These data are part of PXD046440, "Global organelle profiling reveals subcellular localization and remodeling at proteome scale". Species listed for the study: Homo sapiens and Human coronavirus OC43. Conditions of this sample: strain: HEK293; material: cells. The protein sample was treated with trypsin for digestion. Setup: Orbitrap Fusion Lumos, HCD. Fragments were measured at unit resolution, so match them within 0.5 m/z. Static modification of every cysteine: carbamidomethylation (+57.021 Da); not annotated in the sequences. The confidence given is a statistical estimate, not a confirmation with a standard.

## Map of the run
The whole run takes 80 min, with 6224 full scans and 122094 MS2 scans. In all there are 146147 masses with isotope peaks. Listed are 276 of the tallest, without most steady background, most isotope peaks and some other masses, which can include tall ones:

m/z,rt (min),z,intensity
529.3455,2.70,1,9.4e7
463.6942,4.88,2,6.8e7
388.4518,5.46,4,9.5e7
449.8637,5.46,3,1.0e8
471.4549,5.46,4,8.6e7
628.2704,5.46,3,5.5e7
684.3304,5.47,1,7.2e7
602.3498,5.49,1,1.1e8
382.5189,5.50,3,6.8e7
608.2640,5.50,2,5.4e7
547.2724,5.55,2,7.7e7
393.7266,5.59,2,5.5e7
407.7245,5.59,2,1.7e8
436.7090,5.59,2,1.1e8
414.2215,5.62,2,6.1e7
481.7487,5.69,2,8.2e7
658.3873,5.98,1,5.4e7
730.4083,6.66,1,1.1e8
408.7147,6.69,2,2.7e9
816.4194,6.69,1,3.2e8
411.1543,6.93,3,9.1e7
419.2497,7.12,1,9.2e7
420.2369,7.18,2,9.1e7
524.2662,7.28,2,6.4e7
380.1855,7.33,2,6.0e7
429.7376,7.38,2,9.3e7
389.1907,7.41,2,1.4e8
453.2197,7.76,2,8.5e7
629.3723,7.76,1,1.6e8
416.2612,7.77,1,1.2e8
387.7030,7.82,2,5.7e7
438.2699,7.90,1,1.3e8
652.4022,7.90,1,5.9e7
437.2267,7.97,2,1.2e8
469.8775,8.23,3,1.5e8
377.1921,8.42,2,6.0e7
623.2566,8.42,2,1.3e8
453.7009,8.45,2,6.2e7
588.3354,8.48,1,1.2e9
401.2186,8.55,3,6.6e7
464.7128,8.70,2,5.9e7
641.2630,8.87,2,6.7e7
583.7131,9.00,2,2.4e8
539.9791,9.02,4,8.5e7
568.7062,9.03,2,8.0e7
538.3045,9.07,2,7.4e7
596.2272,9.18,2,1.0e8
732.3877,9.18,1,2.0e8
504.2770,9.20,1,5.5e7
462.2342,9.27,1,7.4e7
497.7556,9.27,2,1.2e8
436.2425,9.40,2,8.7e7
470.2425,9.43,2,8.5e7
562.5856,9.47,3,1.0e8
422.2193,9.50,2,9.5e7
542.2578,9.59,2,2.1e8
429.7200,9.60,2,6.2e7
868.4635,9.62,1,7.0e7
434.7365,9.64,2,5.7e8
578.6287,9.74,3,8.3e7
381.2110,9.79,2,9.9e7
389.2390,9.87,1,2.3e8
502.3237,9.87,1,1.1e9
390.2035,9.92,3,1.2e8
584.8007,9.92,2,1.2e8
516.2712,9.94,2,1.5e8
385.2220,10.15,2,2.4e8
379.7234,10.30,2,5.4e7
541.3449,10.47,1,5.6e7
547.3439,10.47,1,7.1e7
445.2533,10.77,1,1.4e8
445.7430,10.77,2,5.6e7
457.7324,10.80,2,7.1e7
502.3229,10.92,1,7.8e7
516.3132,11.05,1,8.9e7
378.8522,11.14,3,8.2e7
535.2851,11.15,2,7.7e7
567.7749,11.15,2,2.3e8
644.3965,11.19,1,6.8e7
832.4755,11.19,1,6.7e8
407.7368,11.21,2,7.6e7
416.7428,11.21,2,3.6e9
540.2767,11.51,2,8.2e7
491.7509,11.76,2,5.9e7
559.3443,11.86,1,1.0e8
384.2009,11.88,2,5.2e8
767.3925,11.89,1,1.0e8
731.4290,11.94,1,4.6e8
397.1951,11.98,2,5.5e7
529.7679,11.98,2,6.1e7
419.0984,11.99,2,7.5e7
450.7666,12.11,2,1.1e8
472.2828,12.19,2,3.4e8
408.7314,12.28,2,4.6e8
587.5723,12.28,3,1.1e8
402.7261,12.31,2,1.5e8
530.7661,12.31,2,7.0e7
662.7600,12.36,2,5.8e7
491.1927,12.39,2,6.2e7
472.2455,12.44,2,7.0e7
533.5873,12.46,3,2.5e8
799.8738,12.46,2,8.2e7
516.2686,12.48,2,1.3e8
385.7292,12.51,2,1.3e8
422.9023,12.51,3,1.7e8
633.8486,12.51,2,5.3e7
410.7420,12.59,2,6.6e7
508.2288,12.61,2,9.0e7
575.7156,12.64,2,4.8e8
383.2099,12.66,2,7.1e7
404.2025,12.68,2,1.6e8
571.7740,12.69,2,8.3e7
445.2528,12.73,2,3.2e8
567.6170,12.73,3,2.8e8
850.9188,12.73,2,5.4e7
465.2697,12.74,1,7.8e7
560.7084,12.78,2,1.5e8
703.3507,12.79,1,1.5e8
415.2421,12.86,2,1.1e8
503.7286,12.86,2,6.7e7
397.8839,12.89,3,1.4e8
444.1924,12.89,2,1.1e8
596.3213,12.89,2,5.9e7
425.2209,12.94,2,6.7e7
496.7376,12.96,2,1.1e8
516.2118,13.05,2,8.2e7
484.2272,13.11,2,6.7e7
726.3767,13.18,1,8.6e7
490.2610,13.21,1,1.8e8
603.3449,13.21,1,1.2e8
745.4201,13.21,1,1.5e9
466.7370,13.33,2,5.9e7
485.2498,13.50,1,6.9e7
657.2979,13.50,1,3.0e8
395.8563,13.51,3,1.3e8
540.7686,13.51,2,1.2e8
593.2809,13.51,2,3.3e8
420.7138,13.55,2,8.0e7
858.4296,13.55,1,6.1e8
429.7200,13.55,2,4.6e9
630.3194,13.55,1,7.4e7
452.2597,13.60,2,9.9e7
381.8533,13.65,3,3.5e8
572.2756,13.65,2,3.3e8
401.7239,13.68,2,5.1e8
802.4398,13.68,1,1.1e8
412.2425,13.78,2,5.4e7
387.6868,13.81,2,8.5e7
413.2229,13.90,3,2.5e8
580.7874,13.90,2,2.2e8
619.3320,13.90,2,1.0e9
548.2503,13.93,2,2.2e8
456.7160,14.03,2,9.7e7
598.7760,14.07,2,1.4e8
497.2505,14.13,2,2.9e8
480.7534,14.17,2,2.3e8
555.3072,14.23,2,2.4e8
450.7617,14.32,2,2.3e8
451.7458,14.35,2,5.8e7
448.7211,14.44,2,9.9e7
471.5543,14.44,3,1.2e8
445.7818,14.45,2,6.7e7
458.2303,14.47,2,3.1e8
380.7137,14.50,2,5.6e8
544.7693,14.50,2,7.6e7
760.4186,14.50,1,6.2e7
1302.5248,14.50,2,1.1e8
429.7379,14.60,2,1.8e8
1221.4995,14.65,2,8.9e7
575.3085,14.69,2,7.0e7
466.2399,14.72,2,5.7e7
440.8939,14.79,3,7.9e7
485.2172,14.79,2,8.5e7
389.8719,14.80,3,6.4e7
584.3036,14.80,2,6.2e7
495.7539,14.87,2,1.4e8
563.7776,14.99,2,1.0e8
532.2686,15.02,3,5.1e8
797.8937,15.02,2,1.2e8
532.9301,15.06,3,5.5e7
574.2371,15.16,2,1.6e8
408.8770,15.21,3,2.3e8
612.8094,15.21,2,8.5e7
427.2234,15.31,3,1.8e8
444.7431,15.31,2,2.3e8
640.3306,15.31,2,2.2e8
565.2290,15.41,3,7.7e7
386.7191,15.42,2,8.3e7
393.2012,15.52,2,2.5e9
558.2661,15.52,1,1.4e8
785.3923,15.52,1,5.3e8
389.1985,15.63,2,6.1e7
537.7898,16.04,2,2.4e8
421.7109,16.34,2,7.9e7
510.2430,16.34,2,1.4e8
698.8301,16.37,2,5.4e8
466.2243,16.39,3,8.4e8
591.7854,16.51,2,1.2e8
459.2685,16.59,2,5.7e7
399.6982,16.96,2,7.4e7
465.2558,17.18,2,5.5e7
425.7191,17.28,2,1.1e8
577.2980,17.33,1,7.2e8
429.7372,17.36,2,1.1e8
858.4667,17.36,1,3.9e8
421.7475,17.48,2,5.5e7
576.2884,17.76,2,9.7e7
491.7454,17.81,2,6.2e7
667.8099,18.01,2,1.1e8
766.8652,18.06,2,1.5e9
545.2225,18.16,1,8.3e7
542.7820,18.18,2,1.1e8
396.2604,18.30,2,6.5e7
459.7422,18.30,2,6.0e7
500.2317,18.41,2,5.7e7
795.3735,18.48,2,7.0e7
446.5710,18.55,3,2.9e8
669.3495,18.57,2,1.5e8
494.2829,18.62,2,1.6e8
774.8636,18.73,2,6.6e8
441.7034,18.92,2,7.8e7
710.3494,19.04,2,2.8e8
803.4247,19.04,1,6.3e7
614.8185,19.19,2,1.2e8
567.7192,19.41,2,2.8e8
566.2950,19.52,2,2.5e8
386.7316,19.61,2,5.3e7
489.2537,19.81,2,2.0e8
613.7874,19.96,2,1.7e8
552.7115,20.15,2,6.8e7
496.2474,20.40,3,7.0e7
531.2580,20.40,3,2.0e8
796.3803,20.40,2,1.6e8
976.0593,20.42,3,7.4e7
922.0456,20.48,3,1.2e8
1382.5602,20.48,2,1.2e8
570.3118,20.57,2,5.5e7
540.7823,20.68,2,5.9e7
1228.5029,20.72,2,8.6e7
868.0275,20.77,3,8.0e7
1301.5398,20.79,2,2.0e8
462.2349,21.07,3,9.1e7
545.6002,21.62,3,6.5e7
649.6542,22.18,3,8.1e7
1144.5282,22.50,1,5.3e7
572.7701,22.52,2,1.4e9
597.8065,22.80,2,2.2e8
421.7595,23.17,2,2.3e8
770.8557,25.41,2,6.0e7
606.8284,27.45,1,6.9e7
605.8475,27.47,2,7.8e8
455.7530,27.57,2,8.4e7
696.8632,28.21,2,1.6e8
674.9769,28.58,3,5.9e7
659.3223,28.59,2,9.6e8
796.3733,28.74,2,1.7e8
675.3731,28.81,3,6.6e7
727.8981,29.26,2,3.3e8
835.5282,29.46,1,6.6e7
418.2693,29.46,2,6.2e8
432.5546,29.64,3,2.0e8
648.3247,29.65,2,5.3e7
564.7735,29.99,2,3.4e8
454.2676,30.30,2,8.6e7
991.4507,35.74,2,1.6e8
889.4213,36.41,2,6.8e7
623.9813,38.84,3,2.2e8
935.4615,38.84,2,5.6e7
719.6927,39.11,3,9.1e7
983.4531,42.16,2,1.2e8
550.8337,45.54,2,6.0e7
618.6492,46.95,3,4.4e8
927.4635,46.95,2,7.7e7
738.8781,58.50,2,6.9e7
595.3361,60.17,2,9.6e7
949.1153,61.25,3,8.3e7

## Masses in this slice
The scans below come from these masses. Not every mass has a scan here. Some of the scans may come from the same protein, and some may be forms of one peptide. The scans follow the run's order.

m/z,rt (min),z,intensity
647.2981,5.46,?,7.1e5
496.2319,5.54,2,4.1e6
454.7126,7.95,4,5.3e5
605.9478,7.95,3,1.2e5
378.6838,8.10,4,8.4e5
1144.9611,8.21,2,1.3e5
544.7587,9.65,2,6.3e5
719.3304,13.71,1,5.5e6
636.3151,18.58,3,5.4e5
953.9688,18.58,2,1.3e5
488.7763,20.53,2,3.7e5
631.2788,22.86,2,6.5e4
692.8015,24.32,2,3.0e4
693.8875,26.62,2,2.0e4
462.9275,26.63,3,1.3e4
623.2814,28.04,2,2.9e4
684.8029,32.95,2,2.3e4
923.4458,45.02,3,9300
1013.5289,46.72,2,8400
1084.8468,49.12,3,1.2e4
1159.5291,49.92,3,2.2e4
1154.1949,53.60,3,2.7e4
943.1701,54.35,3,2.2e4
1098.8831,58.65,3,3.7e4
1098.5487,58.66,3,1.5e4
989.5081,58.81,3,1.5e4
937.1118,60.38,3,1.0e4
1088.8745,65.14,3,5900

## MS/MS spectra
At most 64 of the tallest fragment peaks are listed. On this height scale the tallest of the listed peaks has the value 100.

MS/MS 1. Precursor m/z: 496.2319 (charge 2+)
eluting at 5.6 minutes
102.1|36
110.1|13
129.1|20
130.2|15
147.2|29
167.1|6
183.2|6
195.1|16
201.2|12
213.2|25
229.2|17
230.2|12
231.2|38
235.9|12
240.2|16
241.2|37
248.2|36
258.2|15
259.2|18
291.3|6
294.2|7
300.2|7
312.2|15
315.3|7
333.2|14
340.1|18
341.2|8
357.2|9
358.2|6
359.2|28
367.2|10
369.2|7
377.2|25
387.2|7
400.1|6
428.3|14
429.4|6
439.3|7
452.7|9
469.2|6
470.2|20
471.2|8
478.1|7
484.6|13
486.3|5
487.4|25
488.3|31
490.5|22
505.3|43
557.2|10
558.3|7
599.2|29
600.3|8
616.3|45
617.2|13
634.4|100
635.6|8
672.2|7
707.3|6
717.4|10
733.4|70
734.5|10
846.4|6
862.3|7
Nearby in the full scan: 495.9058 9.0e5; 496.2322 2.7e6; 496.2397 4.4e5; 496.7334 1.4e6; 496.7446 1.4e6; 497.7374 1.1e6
Likeliest peptide: EEVEQETK - 99%
Identified fragments:
147.2  y1
248.2  y2
377.2  y3
505.3  y4
634.4  y5
733.4  y6
367.2  y6^2
862.3  y7
259.2  b2
129.1  y1-H2O
359.2  y3-H2O
241.2  b2-H2O
340.1  b3-H2O
469.2  b4-H2O
102.1  a1
231.2  a2
635.6  y5+i
734.5  y6+i

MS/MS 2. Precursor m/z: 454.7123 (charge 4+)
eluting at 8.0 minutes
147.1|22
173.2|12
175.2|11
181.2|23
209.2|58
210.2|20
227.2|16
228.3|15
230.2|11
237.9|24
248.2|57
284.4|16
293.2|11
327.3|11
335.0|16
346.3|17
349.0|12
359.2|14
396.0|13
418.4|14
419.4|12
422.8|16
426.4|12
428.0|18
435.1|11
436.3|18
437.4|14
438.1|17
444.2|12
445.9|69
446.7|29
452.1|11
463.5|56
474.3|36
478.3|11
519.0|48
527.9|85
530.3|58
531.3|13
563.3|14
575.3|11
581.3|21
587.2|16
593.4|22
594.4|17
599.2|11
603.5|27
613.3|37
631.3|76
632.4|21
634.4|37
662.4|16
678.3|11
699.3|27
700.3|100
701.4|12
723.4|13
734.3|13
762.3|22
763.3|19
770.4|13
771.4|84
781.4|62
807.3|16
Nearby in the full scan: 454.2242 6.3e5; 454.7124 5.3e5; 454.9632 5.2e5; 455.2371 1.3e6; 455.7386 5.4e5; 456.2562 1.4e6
Likeliest peptide: EREDTMEASRHPETK - 99%
Identified fragments:
147.1  y1
248.2  y2
474.3  y4
237.9  y4^2
428.0  y7^2
463.5  y8^2
527.9  y9^2
530.3  b4
631.3  b5
762.3  b6
603.5  b10^2
230.2  y2-H2O
359.2  y3-H2O
593.4  y10^2 or y5-H2O
531.3  b4+i
632.4  b5+i

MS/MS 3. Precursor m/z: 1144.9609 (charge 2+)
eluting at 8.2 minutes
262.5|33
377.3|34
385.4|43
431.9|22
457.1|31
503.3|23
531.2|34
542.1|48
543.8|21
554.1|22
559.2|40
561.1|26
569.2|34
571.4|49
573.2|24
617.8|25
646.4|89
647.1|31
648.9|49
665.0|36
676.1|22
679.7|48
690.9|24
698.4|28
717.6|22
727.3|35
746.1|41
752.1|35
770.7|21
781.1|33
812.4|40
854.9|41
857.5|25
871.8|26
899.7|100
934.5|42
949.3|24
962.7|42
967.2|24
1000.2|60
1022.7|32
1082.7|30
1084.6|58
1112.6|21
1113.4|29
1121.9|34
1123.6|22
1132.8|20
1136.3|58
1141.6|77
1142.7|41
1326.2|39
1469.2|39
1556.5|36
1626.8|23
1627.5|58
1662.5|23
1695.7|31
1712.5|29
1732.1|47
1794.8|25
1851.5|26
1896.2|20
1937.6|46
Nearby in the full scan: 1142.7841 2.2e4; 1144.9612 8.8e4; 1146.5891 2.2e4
Likeliest peptide: SCSSHSSSNTLSSNTSSNSDDK - 99%
Identified fragments:
377.3  y3
665.0  y6
752.1  y7
967.2  y9
1141.6  y11
571.4  y11^2
1556.5  y15
559.2  b5
646.4  b6
561.1  y5-NH3
949.3  y9-H2O
1626.8  y16-NH3
531.2  a5
934.5  b9 or y18^2
1136.3  p-H2O^2
1142.7  y11+i

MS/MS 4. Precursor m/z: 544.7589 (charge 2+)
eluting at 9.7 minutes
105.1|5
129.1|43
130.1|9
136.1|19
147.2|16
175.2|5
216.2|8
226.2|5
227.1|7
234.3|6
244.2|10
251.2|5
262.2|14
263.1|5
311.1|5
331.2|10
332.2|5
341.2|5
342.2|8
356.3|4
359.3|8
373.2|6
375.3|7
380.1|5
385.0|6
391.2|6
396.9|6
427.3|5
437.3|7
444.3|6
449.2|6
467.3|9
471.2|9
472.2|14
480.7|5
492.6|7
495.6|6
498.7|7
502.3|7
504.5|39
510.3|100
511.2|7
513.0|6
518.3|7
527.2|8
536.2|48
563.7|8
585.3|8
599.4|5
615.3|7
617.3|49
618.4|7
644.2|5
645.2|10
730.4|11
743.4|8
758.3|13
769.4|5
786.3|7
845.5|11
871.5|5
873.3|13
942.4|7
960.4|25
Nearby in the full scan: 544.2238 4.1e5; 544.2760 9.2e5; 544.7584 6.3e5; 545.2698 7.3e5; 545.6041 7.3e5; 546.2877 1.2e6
Likeliest peptide: KDDIPEEDK - 99%
Identified fragments:
147.2  y1
262.2  y2
391.2  y3
617.3  y5
730.4  y6
845.5  y7
960.4  y8
480.7  y8^2
244.2  b2
359.3  b3
472.2  b4
129.1  y1-H2O
373.2  y3-H2O
502.3  y4-H2O
599.4  y5-H2O
226.2  b2-H2O
227.1  b2-NH3
341.2  b3-H2O
342.2  b3-NH3
216.2  a2
331.2  a3
444.3  a4
536.2  p-H2O^2
618.4  y5+i

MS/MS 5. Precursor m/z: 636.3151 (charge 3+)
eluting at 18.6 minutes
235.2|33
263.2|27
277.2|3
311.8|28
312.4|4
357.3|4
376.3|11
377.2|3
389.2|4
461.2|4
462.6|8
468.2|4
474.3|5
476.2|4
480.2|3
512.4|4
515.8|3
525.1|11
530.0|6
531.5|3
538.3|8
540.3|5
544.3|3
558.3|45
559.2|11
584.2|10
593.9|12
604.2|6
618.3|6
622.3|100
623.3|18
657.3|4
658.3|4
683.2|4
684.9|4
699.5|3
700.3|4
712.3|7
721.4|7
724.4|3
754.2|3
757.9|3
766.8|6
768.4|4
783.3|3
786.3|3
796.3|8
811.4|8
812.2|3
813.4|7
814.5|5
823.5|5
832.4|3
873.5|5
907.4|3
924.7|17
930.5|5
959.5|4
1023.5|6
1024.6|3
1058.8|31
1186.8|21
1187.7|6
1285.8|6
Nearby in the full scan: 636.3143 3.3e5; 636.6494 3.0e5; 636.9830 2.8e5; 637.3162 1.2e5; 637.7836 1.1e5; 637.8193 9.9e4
Likeliest peptide: VYIVSHSSGQQVPGSM[Oxidation]SK - 99%
Identified fragments:
468.2  y4
525.1  y5
622.3  y6
311.8  y6^2
721.4  y7
263.2  b2
376.3  b3
699.5  b6
786.3  b7
873.5  b8
930.5  b9
530.0  b10^2
1186.8  b11
593.9  b11^2
1285.8  b12
832.4  y8-NH3
959.5  y9-H2O
768.4  b7-H2O
235.2  a2
377.2  b3+i
623.3  y6+i
1187.7  b11+i

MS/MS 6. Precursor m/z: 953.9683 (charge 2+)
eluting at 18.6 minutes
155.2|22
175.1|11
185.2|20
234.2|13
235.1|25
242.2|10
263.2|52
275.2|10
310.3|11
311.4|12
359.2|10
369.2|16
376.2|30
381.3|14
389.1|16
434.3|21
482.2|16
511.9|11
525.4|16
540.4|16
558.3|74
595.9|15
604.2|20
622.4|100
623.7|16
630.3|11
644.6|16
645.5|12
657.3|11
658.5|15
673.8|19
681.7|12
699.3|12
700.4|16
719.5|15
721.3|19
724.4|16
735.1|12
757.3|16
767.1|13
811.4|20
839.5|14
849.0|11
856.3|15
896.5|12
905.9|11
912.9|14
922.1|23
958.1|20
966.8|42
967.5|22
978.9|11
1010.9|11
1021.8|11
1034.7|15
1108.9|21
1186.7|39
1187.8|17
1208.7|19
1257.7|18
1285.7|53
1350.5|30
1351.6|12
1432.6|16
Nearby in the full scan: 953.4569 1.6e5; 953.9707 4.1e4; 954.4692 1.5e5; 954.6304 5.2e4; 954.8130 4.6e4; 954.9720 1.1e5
The same neutral mass as scan 5, at another charge and at about the same time. Recurring here: scan 5's b2, b3, b6, b11, b12, y5, y6 and y7.
Likeliest peptide: VYIVSHSSGQQVPGSM[Oxidation]SK - 99%
Identified fragments:
234.2  y2
381.3  y3
525.4  y5
622.4  y6
721.3  y7
1034.7  y10
1208.7  y12
1432.6  y14
263.2  b2
376.2  b3
699.3  b6
1186.7  b11
1285.7  b12
235.1  a2
1187.8  b11+i

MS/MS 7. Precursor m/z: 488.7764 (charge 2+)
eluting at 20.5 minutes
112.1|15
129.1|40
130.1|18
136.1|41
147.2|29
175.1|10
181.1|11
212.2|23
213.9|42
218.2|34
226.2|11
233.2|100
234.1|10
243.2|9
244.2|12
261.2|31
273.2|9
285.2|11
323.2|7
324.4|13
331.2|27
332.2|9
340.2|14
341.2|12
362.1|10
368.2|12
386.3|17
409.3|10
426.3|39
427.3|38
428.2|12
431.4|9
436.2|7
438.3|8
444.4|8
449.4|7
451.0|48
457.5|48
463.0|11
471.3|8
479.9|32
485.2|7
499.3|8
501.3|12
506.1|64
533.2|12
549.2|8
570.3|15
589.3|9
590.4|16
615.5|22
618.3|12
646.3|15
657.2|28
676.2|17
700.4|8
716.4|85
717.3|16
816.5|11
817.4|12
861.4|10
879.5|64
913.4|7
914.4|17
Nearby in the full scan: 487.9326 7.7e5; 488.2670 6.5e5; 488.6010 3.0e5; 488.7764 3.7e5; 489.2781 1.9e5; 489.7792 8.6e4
Likeliest peptide: PYTNGIIAK - 99%
Identified fragments:
147.2  y1
218.2  y2
331.2  y3
444.4  y4
501.3  y5
615.5  y6
716.4  y7
879.5  y8
261.2  b2
362.1  b3
533.2  b5
646.3  b6
129.1  y1-H2O
243.2  b2-H2O
233.2  a2
479.9  p-H2O^2
136.1  Imm-Y
717.3  y7+i

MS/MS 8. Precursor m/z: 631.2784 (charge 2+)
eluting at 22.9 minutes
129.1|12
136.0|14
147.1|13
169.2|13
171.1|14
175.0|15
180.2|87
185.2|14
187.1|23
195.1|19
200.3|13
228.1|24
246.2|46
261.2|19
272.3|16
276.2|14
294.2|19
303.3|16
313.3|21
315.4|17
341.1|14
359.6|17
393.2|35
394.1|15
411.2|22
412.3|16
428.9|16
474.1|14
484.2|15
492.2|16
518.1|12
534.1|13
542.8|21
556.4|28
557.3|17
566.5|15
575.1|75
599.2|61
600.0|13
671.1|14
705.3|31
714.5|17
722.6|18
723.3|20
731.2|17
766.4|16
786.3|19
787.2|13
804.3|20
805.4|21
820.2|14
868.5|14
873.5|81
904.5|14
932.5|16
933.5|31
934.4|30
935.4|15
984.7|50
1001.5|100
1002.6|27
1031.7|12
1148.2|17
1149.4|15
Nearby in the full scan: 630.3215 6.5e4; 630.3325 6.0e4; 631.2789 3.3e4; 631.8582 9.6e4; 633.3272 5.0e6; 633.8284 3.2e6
Likeliest peptide: IM[Oxidation]QSDDYFAR - 99%
Identified fragments:
246.2  y2
393.2  y3
556.4  y4
786.3  y6
873.5  y7
1001.5  y8
575.1  y9^2
261.2  b2
228.1  y2-H2O
136.0  Imm-Y
1002.6  y8+i

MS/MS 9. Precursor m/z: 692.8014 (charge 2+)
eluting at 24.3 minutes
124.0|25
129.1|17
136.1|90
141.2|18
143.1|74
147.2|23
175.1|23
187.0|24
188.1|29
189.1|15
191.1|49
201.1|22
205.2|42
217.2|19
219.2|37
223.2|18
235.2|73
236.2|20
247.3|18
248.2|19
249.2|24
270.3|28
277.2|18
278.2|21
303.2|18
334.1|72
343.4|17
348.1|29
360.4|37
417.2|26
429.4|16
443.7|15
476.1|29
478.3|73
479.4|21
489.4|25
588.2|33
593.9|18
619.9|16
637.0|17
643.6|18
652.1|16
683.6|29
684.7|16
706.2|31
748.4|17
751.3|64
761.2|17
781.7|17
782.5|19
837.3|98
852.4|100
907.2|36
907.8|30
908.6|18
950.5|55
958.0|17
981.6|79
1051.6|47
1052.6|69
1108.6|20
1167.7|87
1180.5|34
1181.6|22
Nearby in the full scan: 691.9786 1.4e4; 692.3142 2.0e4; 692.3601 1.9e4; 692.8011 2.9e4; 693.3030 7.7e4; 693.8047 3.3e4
Likeliest peptide: GM[Oxidation]ETIMDDEVTK - 99%
Identified fragments:
147.2  y1
248.2  y2
706.2  y6
837.3  y7
950.5  y8
1051.6  y9
1180.5  y10
205.2  b2
334.1  b3
129.1  y1-H2O
187.0  b2-H2O
417.2  b4-H2O
476.1  y4 or y8^2
683.6  p-H2O^2
1181.6  y10+i

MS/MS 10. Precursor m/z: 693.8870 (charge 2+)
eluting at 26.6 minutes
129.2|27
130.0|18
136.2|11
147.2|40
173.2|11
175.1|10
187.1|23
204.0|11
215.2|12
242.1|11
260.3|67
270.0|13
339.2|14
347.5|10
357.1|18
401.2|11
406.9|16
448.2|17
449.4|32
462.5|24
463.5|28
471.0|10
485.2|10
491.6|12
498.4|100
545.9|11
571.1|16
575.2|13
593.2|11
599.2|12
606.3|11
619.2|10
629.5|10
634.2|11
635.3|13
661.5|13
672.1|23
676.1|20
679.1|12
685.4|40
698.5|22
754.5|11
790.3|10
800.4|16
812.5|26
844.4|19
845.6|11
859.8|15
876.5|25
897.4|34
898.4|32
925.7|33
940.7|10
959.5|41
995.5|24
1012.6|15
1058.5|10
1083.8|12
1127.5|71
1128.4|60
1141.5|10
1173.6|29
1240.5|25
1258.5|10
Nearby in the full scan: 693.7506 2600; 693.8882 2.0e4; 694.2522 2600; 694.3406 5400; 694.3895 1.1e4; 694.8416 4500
Likeliest peptide: RATGVNVNISDLK - 99%
Identified fragments:
147.2  y1
260.3  y2
462.5  y4
575.2  y5
1058.5  y10
485.2  b5
599.2  b6
698.5  b7
812.5  b8
406.9  b8^2
925.7  b9
1012.6  b10
1127.5  b11
1240.5  b12
995.5  b10-NH3
129.2  a1 or y1-H2O
1128.4  b11+i

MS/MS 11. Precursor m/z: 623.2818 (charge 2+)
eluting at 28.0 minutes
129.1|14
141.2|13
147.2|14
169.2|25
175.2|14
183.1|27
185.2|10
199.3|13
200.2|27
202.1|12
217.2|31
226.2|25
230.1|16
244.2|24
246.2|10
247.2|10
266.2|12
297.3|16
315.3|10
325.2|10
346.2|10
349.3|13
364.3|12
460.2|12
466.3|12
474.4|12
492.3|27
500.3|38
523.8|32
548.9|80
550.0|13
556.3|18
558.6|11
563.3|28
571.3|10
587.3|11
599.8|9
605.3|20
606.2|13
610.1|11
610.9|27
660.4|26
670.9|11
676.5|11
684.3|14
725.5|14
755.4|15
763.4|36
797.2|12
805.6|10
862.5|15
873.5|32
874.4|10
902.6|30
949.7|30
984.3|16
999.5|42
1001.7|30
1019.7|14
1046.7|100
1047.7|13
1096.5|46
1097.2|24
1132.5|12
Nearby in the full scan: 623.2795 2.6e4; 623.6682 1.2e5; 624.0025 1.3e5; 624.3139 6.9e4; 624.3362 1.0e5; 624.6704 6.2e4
Relative to scan 8, this peptide measures about 15.99 Da lighter. Shared peaks include that scan's y2, y4, y7 and y8.
Likeliest peptide: IMQSDDYFAR - 90%
Identified fragments:
175.2  y1
246.2  y2
556.3  y4
873.5  y7
1001.7  y8
1132.5  y9
460.2  b4
217.2  a2
874.4  y7+i

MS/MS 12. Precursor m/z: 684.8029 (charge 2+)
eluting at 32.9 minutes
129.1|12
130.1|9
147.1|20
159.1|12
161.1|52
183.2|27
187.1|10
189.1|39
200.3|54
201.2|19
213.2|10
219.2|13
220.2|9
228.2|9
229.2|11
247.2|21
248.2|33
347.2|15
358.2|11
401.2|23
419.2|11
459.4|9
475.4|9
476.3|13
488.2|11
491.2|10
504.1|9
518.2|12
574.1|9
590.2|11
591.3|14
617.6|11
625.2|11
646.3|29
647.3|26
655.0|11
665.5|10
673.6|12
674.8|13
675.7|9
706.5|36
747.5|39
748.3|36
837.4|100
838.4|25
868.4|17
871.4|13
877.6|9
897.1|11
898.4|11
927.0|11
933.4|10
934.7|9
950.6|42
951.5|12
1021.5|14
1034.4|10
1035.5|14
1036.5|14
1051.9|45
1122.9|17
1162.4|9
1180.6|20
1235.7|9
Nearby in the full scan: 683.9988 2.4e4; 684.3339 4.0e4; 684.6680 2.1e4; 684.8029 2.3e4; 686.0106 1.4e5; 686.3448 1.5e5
Relative to scan 9, this peptide measures about 16.00 Da lighter. Shared peaks include scan 9's y1, y2, y6, y7, y8 and y10. Shifted by that mass: that scan's b2 to 189.1.
Likeliest peptide: GMETIMDDEVTK - 99%
Identified fragments:
147.1  y1
248.2  y2
347.2  y3
476.3  y4
591.3  y5
706.5  y6
837.4  y7
950.6  y8
1180.6  y10
189.1  b2
419.2  b4
129.1  y1-H2O
401.2  b4-H2O
161.1  a2
838.4  y7+i
951.5  y8+i

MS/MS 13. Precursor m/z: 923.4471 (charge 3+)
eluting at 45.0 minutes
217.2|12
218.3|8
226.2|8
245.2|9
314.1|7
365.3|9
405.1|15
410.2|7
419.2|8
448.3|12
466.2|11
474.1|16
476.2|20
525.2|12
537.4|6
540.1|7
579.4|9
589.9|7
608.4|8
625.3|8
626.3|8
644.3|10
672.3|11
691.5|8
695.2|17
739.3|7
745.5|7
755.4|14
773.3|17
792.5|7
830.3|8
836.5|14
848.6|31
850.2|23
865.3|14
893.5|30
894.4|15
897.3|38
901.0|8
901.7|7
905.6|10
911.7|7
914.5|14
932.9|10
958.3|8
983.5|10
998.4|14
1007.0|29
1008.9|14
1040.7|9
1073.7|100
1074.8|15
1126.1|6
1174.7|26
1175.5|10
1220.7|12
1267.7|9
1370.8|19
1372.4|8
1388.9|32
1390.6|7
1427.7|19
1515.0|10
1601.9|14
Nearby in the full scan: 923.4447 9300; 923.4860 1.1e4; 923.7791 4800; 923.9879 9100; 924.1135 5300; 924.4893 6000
Likeliest peptide: GASTDSGIDTAPCM[Oxidation]PATILGPVHLAGSR - 90%
Identified fragments:
836.5  y8
893.5  y9
1220.7  y12
1388.9  y14
695.2  y14^2
848.6  y16^2
897.3  y17^2
932.9  y18^2
983.5  y19^2
1040.7  y20^2
905.6  b10
1073.7  b12
537.4  b12^2
245.2  y2-NH3
894.4  y9+i
1074.8  b12+i

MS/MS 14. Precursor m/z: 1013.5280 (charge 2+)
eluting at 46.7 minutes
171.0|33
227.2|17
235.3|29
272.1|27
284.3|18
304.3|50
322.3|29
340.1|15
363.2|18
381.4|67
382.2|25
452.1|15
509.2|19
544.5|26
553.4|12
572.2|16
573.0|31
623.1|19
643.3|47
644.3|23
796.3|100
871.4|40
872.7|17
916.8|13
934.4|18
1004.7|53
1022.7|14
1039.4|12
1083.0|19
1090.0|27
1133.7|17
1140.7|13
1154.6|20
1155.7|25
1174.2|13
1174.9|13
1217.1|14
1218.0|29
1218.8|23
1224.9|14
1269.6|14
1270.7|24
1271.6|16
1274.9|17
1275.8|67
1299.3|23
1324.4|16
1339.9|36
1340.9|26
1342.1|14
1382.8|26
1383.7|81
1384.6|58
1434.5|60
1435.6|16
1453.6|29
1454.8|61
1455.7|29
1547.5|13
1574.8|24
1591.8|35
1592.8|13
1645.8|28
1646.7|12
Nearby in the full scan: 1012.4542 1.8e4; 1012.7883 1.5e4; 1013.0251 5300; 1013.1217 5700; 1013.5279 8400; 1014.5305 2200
Likeliest peptide: GTYIHALDN[Deamidated]GLFTLGAPHK - 70%
Identified fragments:
284.3  y2
381.4  y3
452.1  y4
509.2  y5
1155.7  y11
1270.7  y12
1383.7  y13
1454.8  y14
1591.8  y15
796.3  y15^2
572.2  b5
643.3  b6
871.4  b8
1574.8  b15
1645.8  b16
363.2  y3-H2O
1022.7  y10-H2O
1004.7  p-H2O^2
382.2  y3+i
644.3  b6+i
1271.6  y12+i
1384.6  y13+i
1455.7  y14+i
1592.8  y15+i
1646.7  b16+i

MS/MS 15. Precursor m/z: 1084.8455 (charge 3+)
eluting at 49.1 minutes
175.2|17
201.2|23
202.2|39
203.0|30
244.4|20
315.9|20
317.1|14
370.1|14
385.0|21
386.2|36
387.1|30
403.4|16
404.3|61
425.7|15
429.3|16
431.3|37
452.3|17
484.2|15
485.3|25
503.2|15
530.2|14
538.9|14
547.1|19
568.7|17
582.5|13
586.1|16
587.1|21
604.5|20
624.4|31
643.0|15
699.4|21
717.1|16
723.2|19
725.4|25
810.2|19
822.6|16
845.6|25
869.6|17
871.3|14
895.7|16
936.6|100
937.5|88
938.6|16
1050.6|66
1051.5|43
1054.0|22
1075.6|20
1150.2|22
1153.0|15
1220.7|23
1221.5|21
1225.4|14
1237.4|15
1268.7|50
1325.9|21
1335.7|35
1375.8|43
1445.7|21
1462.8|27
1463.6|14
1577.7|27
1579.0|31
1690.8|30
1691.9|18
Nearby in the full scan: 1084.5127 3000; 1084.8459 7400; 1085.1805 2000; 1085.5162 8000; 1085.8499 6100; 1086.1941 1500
Likeliest peptide: SNSDVTISDIDAEDVLDQNAVNPN[Deamidated]TGAALHR - 45% or SNSDVTISDIDAEDVLDQNAVN[Deamidated]PNTGAALHR - 25% or SNSDVTISDIDAEDVLDQN[Deamidated]AVNPNTGAALHR - 20%
Too few site-determining ions to place the modification firmly.
Identified fragments (first sequence):
175.2  y1
624.4  y6
725.4  y7
1335.7  y13
1579.0  y15
1225.4  y23^2
1268.7  y24^2
1375.8  y26^2
202.2  b2
404.3  b4
503.2  b5
1462.8  b14
895.7  b17^2
386.2  b4-H2O
485.3  b5-H2O
699.4  b7-H2O
1445.7  b14-NH3 or y14-H2O

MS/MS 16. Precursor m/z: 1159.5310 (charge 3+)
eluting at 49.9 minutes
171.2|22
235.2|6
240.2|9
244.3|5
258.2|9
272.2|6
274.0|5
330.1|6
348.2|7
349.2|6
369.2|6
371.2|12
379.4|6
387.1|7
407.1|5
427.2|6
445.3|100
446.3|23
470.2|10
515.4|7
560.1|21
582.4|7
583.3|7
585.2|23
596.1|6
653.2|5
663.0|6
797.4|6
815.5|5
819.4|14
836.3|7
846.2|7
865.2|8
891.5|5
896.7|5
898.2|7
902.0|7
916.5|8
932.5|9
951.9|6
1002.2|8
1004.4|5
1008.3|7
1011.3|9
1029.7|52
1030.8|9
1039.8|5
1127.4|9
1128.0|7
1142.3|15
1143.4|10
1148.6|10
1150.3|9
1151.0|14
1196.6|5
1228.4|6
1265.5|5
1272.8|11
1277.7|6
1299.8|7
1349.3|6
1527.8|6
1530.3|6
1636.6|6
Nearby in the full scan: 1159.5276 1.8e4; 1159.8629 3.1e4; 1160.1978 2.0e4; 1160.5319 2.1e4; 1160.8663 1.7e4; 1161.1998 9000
Likeliest peptide: VASFCTLTDM[Oxidation]QHGQDLEGAQELPLCVDPGSGK - 90%
Identified fragments:
348.2  y4
445.3  y5
560.1  y6
819.4  y8
932.5  y9
1029.7  y10
515.4  y10^2
1527.8  y15
171.2  b2
258.2  b3
1039.8  b19^2
427.2  y5-H2O
240.2  b3-H2O
387.1  b4-H2O
902.0  b16-H2O^2
1142.3  b10 or y11
446.3  y5+i
1030.8  y10+i

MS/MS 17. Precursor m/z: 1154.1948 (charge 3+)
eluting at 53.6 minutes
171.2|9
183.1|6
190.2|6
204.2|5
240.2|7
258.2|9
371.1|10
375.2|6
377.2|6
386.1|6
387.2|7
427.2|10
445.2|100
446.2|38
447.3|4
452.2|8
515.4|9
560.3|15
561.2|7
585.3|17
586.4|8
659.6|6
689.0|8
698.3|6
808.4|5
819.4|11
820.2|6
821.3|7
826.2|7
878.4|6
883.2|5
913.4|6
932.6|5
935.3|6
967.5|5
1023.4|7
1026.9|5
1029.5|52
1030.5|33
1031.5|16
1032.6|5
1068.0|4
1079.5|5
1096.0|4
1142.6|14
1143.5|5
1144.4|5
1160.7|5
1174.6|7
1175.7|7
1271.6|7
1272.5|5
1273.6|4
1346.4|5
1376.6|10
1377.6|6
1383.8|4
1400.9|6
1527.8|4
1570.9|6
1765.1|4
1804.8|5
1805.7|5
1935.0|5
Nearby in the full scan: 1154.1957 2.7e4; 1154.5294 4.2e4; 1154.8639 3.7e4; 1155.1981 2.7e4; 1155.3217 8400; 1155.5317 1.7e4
Compared with scan 16, this peptide measures about 16.01 Da lighter. The peaks in common include that scan's b2, b3, y5, y6, y8, y10, y10^2 and y15.
Likeliest peptide: VASFCTLTDMQHGQDLEGAQELPLCVDPGSGK - 90%
Identified fragments:
204.2  y2
445.2  y5
560.3  y6
819.4  y8
1029.5  y10
515.4  y10^2
1142.6  y11
1271.6  y12
1527.8  y15
171.2  b2
258.2  b3
1804.8  b16
427.2  y5-H2O
240.2  b3-H2O
387.2  b4-H2O
446.2  y5+i
561.2  y6+i
820.2  y8+i
1030.5  y10+i
1143.5  y11+i
1272.5  y12+i
1805.7  b16+i

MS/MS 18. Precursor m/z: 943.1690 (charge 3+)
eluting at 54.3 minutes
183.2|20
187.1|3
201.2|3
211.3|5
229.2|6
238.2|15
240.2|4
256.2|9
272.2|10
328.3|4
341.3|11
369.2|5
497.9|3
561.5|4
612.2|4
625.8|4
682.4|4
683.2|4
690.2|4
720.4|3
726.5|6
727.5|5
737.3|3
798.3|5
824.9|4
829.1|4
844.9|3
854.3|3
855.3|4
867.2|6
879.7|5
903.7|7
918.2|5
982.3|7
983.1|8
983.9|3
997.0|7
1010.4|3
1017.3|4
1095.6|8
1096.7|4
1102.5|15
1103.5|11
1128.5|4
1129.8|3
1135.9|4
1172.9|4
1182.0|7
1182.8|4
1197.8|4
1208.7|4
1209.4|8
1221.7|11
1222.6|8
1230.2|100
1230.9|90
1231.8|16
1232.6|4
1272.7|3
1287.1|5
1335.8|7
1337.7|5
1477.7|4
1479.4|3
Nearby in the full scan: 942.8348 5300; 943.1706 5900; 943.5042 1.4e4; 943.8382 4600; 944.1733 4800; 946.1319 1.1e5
Likeliest peptide: ASPIPGTPDRLPCQQ[Deamidated]LLQQAQAAIPR - 55% or ASPIPGTPDRLPCQ[Deamidated]QLLQQAQAAIPR - 15% or ASPIPGTPDRLPCQQLLQ[Deamidated]QAQAAIPR - 10% or ASPIPGTPDRLPCQQLLQQ[Deamidated]AQAAIPR - 10%
Too few site-determining ions to place the modification firmly.
Identified fragments (first sequence):
272.2  y2
328.3  y6^2
726.5  y7
1095.6  y10
1208.7  y11
1337.7  y12
1102.5  y19^2
1230.2  y22^2
256.2  b3
369.2  b4
238.2  b3-H2O
341.3  a4
1096.7  y10+i

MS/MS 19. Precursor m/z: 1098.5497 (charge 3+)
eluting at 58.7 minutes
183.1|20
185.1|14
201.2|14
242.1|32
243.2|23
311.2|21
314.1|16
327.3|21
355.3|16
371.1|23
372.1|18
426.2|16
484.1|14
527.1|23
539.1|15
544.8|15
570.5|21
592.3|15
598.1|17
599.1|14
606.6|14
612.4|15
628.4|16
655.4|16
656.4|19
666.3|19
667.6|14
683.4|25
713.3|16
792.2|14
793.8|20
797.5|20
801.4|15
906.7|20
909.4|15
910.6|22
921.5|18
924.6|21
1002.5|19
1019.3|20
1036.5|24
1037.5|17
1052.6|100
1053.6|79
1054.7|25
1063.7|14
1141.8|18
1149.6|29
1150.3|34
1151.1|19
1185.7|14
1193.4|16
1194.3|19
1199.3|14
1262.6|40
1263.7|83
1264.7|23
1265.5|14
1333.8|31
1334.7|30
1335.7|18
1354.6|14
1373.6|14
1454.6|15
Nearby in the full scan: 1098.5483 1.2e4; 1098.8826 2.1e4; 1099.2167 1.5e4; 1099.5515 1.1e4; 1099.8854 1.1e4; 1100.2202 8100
Likeliest peptide: LAGLEQAILSPGQNSGNYFAPIPLEDHAENK - 90%
Identified fragments:
598.1  y5
713.3  y6
1052.6  y9
1262.6  y11
1333.8  y12
667.6  y12^2
1149.6  y21^2
1193.4  y22^2
185.1  b2
242.1  b3
355.3  b4
484.1  b5
612.4  b6
683.4  b7
909.4  b9
666.3  b7-NH3
327.3  a4
655.4  a7
1053.6  y9+i
1334.7  y12+i

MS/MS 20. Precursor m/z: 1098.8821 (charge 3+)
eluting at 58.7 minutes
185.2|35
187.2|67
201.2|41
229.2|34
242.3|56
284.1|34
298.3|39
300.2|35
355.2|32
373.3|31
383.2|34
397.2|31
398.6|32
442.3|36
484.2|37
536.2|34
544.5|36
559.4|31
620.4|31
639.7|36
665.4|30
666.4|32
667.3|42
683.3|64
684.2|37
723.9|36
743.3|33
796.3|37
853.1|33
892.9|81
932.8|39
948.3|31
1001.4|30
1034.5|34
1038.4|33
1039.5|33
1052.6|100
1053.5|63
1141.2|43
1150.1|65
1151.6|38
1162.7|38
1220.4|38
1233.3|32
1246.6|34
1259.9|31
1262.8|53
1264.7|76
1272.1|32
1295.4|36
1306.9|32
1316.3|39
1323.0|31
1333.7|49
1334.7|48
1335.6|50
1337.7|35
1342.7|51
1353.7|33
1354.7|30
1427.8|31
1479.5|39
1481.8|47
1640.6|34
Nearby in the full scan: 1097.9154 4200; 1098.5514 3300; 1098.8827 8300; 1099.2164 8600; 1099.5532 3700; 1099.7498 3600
Likeliest peptide: LAGLEQAILSPGQNSGNYFAPIPLEDHAEN[Deamidated]K - 30% or LAGLEQAILSPGQNSGN[Deamidated]YFAPIPLEDHAENK - 20% or LAGLEQAILSPGQN[Deamidated]SGNYFAPIPLEDHAENK - 15% or LAGLEQAILSPGQ[Deamidated]NSGNYFAPIPLEDHAENK - 15%
Too few site-determining ions to place the modification firmly.
Identified fragments (first sequence):
1481.8  y13
1150.1  y21^2
1306.9  y24^2
185.2  b2
242.3  b3
355.2  b4
484.2  b5
683.3  b7
796.3  y22^3 or b8
684.2  b7+i

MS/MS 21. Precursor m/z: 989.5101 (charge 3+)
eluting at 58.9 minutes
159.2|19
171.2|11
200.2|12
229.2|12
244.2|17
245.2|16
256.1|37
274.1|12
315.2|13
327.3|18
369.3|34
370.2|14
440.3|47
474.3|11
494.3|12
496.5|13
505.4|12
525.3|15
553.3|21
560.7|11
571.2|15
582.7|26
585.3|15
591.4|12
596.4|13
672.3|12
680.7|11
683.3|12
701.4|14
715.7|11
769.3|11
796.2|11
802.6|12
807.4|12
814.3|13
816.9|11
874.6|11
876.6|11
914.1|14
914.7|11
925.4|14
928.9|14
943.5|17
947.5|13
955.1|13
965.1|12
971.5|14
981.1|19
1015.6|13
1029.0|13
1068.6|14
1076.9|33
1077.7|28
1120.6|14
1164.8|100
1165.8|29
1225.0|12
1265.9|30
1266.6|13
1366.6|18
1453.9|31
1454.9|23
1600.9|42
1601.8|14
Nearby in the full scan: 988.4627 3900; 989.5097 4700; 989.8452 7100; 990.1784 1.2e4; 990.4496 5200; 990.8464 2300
Likeliest peptide: SSVLDQALPNDILFSTTPPYHSTLPPR - 99%
Identified fragments:
369.3  y3
1164.8  y10
1265.9  y11
1453.9  y13
914.1  y16^2
1029.0  y18^2
1076.9  y19^2
274.1  b3
701.4  b7
1600.9  y14 or b15
1165.8  y10+i
1454.9  y13+i

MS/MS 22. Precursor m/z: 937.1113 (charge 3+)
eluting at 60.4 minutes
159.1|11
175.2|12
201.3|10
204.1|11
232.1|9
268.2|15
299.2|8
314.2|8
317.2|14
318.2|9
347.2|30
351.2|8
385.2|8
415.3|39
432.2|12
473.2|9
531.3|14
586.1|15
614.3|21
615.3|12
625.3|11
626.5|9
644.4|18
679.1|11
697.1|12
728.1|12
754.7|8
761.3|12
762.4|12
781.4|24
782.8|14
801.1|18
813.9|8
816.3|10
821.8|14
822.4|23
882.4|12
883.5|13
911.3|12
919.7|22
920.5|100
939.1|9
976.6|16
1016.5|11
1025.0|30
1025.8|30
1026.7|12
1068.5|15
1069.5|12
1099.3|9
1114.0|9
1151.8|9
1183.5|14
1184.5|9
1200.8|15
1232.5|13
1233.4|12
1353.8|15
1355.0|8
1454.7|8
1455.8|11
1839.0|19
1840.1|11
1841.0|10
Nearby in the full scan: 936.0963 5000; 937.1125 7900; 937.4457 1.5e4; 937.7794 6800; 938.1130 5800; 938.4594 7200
Likeliest peptide: CADPGLM[Oxidation]PLPDTATGLDWTHLVDAAR - 99%
Identified fragments:
175.2  y1
317.2  y3
432.2  y4
531.3  y5
644.4  y6
781.4  y7
882.4  y8
1353.8  y12
1454.7  y13
728.1  y13^2
1839.0  y17
976.6  y18^2
1025.0  y19^2
1232.5  y23^2
821.8  y23^3
232.1  b2
347.2  b3
614.3  b6
761.3  b7
299.2  y3-H2O
415.3  y4-NH3
204.1  a2
473.2  a5
813.9  b16^2 or y15^2
1068.5  b10 or y9
1183.5  b11 or y10
159.1  Imm-W
1355.0  y12+i
1840.1  y17+i

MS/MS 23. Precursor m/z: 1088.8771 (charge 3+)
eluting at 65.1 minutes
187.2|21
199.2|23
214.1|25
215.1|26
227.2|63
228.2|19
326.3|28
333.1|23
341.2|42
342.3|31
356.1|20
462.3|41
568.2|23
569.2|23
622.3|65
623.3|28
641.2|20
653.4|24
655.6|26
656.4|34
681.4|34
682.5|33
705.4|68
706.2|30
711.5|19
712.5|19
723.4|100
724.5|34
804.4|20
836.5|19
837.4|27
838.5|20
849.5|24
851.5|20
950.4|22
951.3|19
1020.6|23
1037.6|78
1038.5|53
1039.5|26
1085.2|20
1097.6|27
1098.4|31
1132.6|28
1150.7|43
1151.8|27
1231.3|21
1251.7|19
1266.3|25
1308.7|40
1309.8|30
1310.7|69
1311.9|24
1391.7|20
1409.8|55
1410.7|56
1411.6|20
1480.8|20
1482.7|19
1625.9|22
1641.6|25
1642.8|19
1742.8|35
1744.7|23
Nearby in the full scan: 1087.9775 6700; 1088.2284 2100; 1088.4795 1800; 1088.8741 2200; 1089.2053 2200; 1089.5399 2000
Likeliest peptide: ILVNQLSVDDVNVLTCATGTLSNLTCNNSK as its M+1 isotope - 35% or ILVNQLSVDDVN[Deamidated]VLTCATGTLSNLTCNNSK - 35%
Identified fragments (first sequence):
462.3  y4
622.3  y5
723.4  y6
836.5  y7
950.4  y8
1037.6  y9
1150.7  y10
1251.7  y11
1308.7  y12
1480.8  y14
227.2  b2
326.3  b3
681.4  b6
1097.6  b10
1310.7  b12
1020.6  y9-NH3
199.2  a2
1132.6  y10-H2O or y21-H2O^2
1391.7  y13-H2O or b13-H2O
1409.8  b13 or y13
623.3  y5+i
724.5  y6+i
1038.5  y9+i
1151.8  y10+i
1309.8  y12+i
1311.9  b12+i

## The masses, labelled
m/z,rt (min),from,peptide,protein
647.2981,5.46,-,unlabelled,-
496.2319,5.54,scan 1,EEVEQETK,NEFM
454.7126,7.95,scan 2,EREDTMEASRHPETK,SIPA1L2
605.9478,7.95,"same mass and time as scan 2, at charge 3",EREDTMEASRHPETK,SIPA1L2
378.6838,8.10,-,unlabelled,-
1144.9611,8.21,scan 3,SCSSHSSSNTLSSNTSSNSDDK,SIPA1L2
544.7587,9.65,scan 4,KDDIPEEDK,FRG1
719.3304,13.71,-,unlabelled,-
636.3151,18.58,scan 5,VYIVSHSSGQQVPGSM[Oxidation]SK,SIPA1L2
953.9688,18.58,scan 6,VYIVSHSSGQQVPGSM[Oxidation]SK,SIPA1L2
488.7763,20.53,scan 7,PYTNGIIAK,GPAT4
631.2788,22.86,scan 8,IM[Oxidation]QSDDYFAR,SIPA1L2
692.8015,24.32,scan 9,GM[Oxidation]ETIMDDEVTK,GPAT4
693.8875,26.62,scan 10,RATGVNVNISDLK,GDPD1
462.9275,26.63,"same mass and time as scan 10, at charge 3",RATGVNVNISDLK,GDPD1
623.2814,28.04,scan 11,IMQSDDYFAR,SIPA1L2
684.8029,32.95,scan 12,GMETIMDDEVTK,GPAT4
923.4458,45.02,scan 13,GASTDSGIDTAPCM[Oxidation]PATILGPVHLAGSR,SIPA1L2
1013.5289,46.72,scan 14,GTYIHALDN[Deamidated]GLFTLGAPHK (uncertain),"FRG1, if the peptide is right"
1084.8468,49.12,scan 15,SNSDVTISDIDAEDVLDQNAVNPN[Deamidated]TGAALHR (site uncertain),SIPA1L2
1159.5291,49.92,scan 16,VASFCTLTDM[Oxidation]QHGQDLEGAQELPLCVDPGSGK,SIPA1L2
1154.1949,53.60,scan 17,VASFCTLTDMQHGQDLEGAQELPLCVDPGSGK,SIPA1L2
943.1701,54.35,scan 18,ASPIPGTPDRLPCQQ[Deamidated]LLQQAQAAIPR (site uncertain),SIPA1L2
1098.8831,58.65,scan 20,LAGLEQAILSPGQNSGNYFAPIPLEDHAEN[Deamidated]K (only a guess),"EIF4ENIF1, if the peptide is right"
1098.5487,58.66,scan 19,LAGLEQAILSPGQNSGNYFAPIPLEDHAENK,EIF4ENIF1
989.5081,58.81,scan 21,SSVLDQALPNDILFSTTPPYHSTLPPR,SIPA1L2
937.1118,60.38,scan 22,CADPGLM[Oxidation]PLPDTATGLDWTHLVDAAR,SIPA1L2
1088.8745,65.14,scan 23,ILVNQLSVDDVNVLTCATGTLSNLTCNNSK as its M+1 isotope (only a guess),"JUP, if the peptide is right"

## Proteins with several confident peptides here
- Scans 2, 3, 5, 6, 8, 11, 13, 15, 16, 17, 18, 21 and 22: 10 peptides of Signal-induced proliferation-associated 1-like protein 2 (SIPA1L2, Q9P2F8). These scans cover residues 27-36, 160-190, 1080-1105, 1168-1182, 1219-1240, 1260-1287, 1368-1385, 1506-1532, 1559-1584 and 1609-1640 of its 1722 residues.
- Scans 7, 9 and 12: 2 peptides of Glycerol-3-phosphate acyltransferase 4 (GPAT4, Q86UL3). These scans cover residues 75-83 and 122-133 of its 456 residues.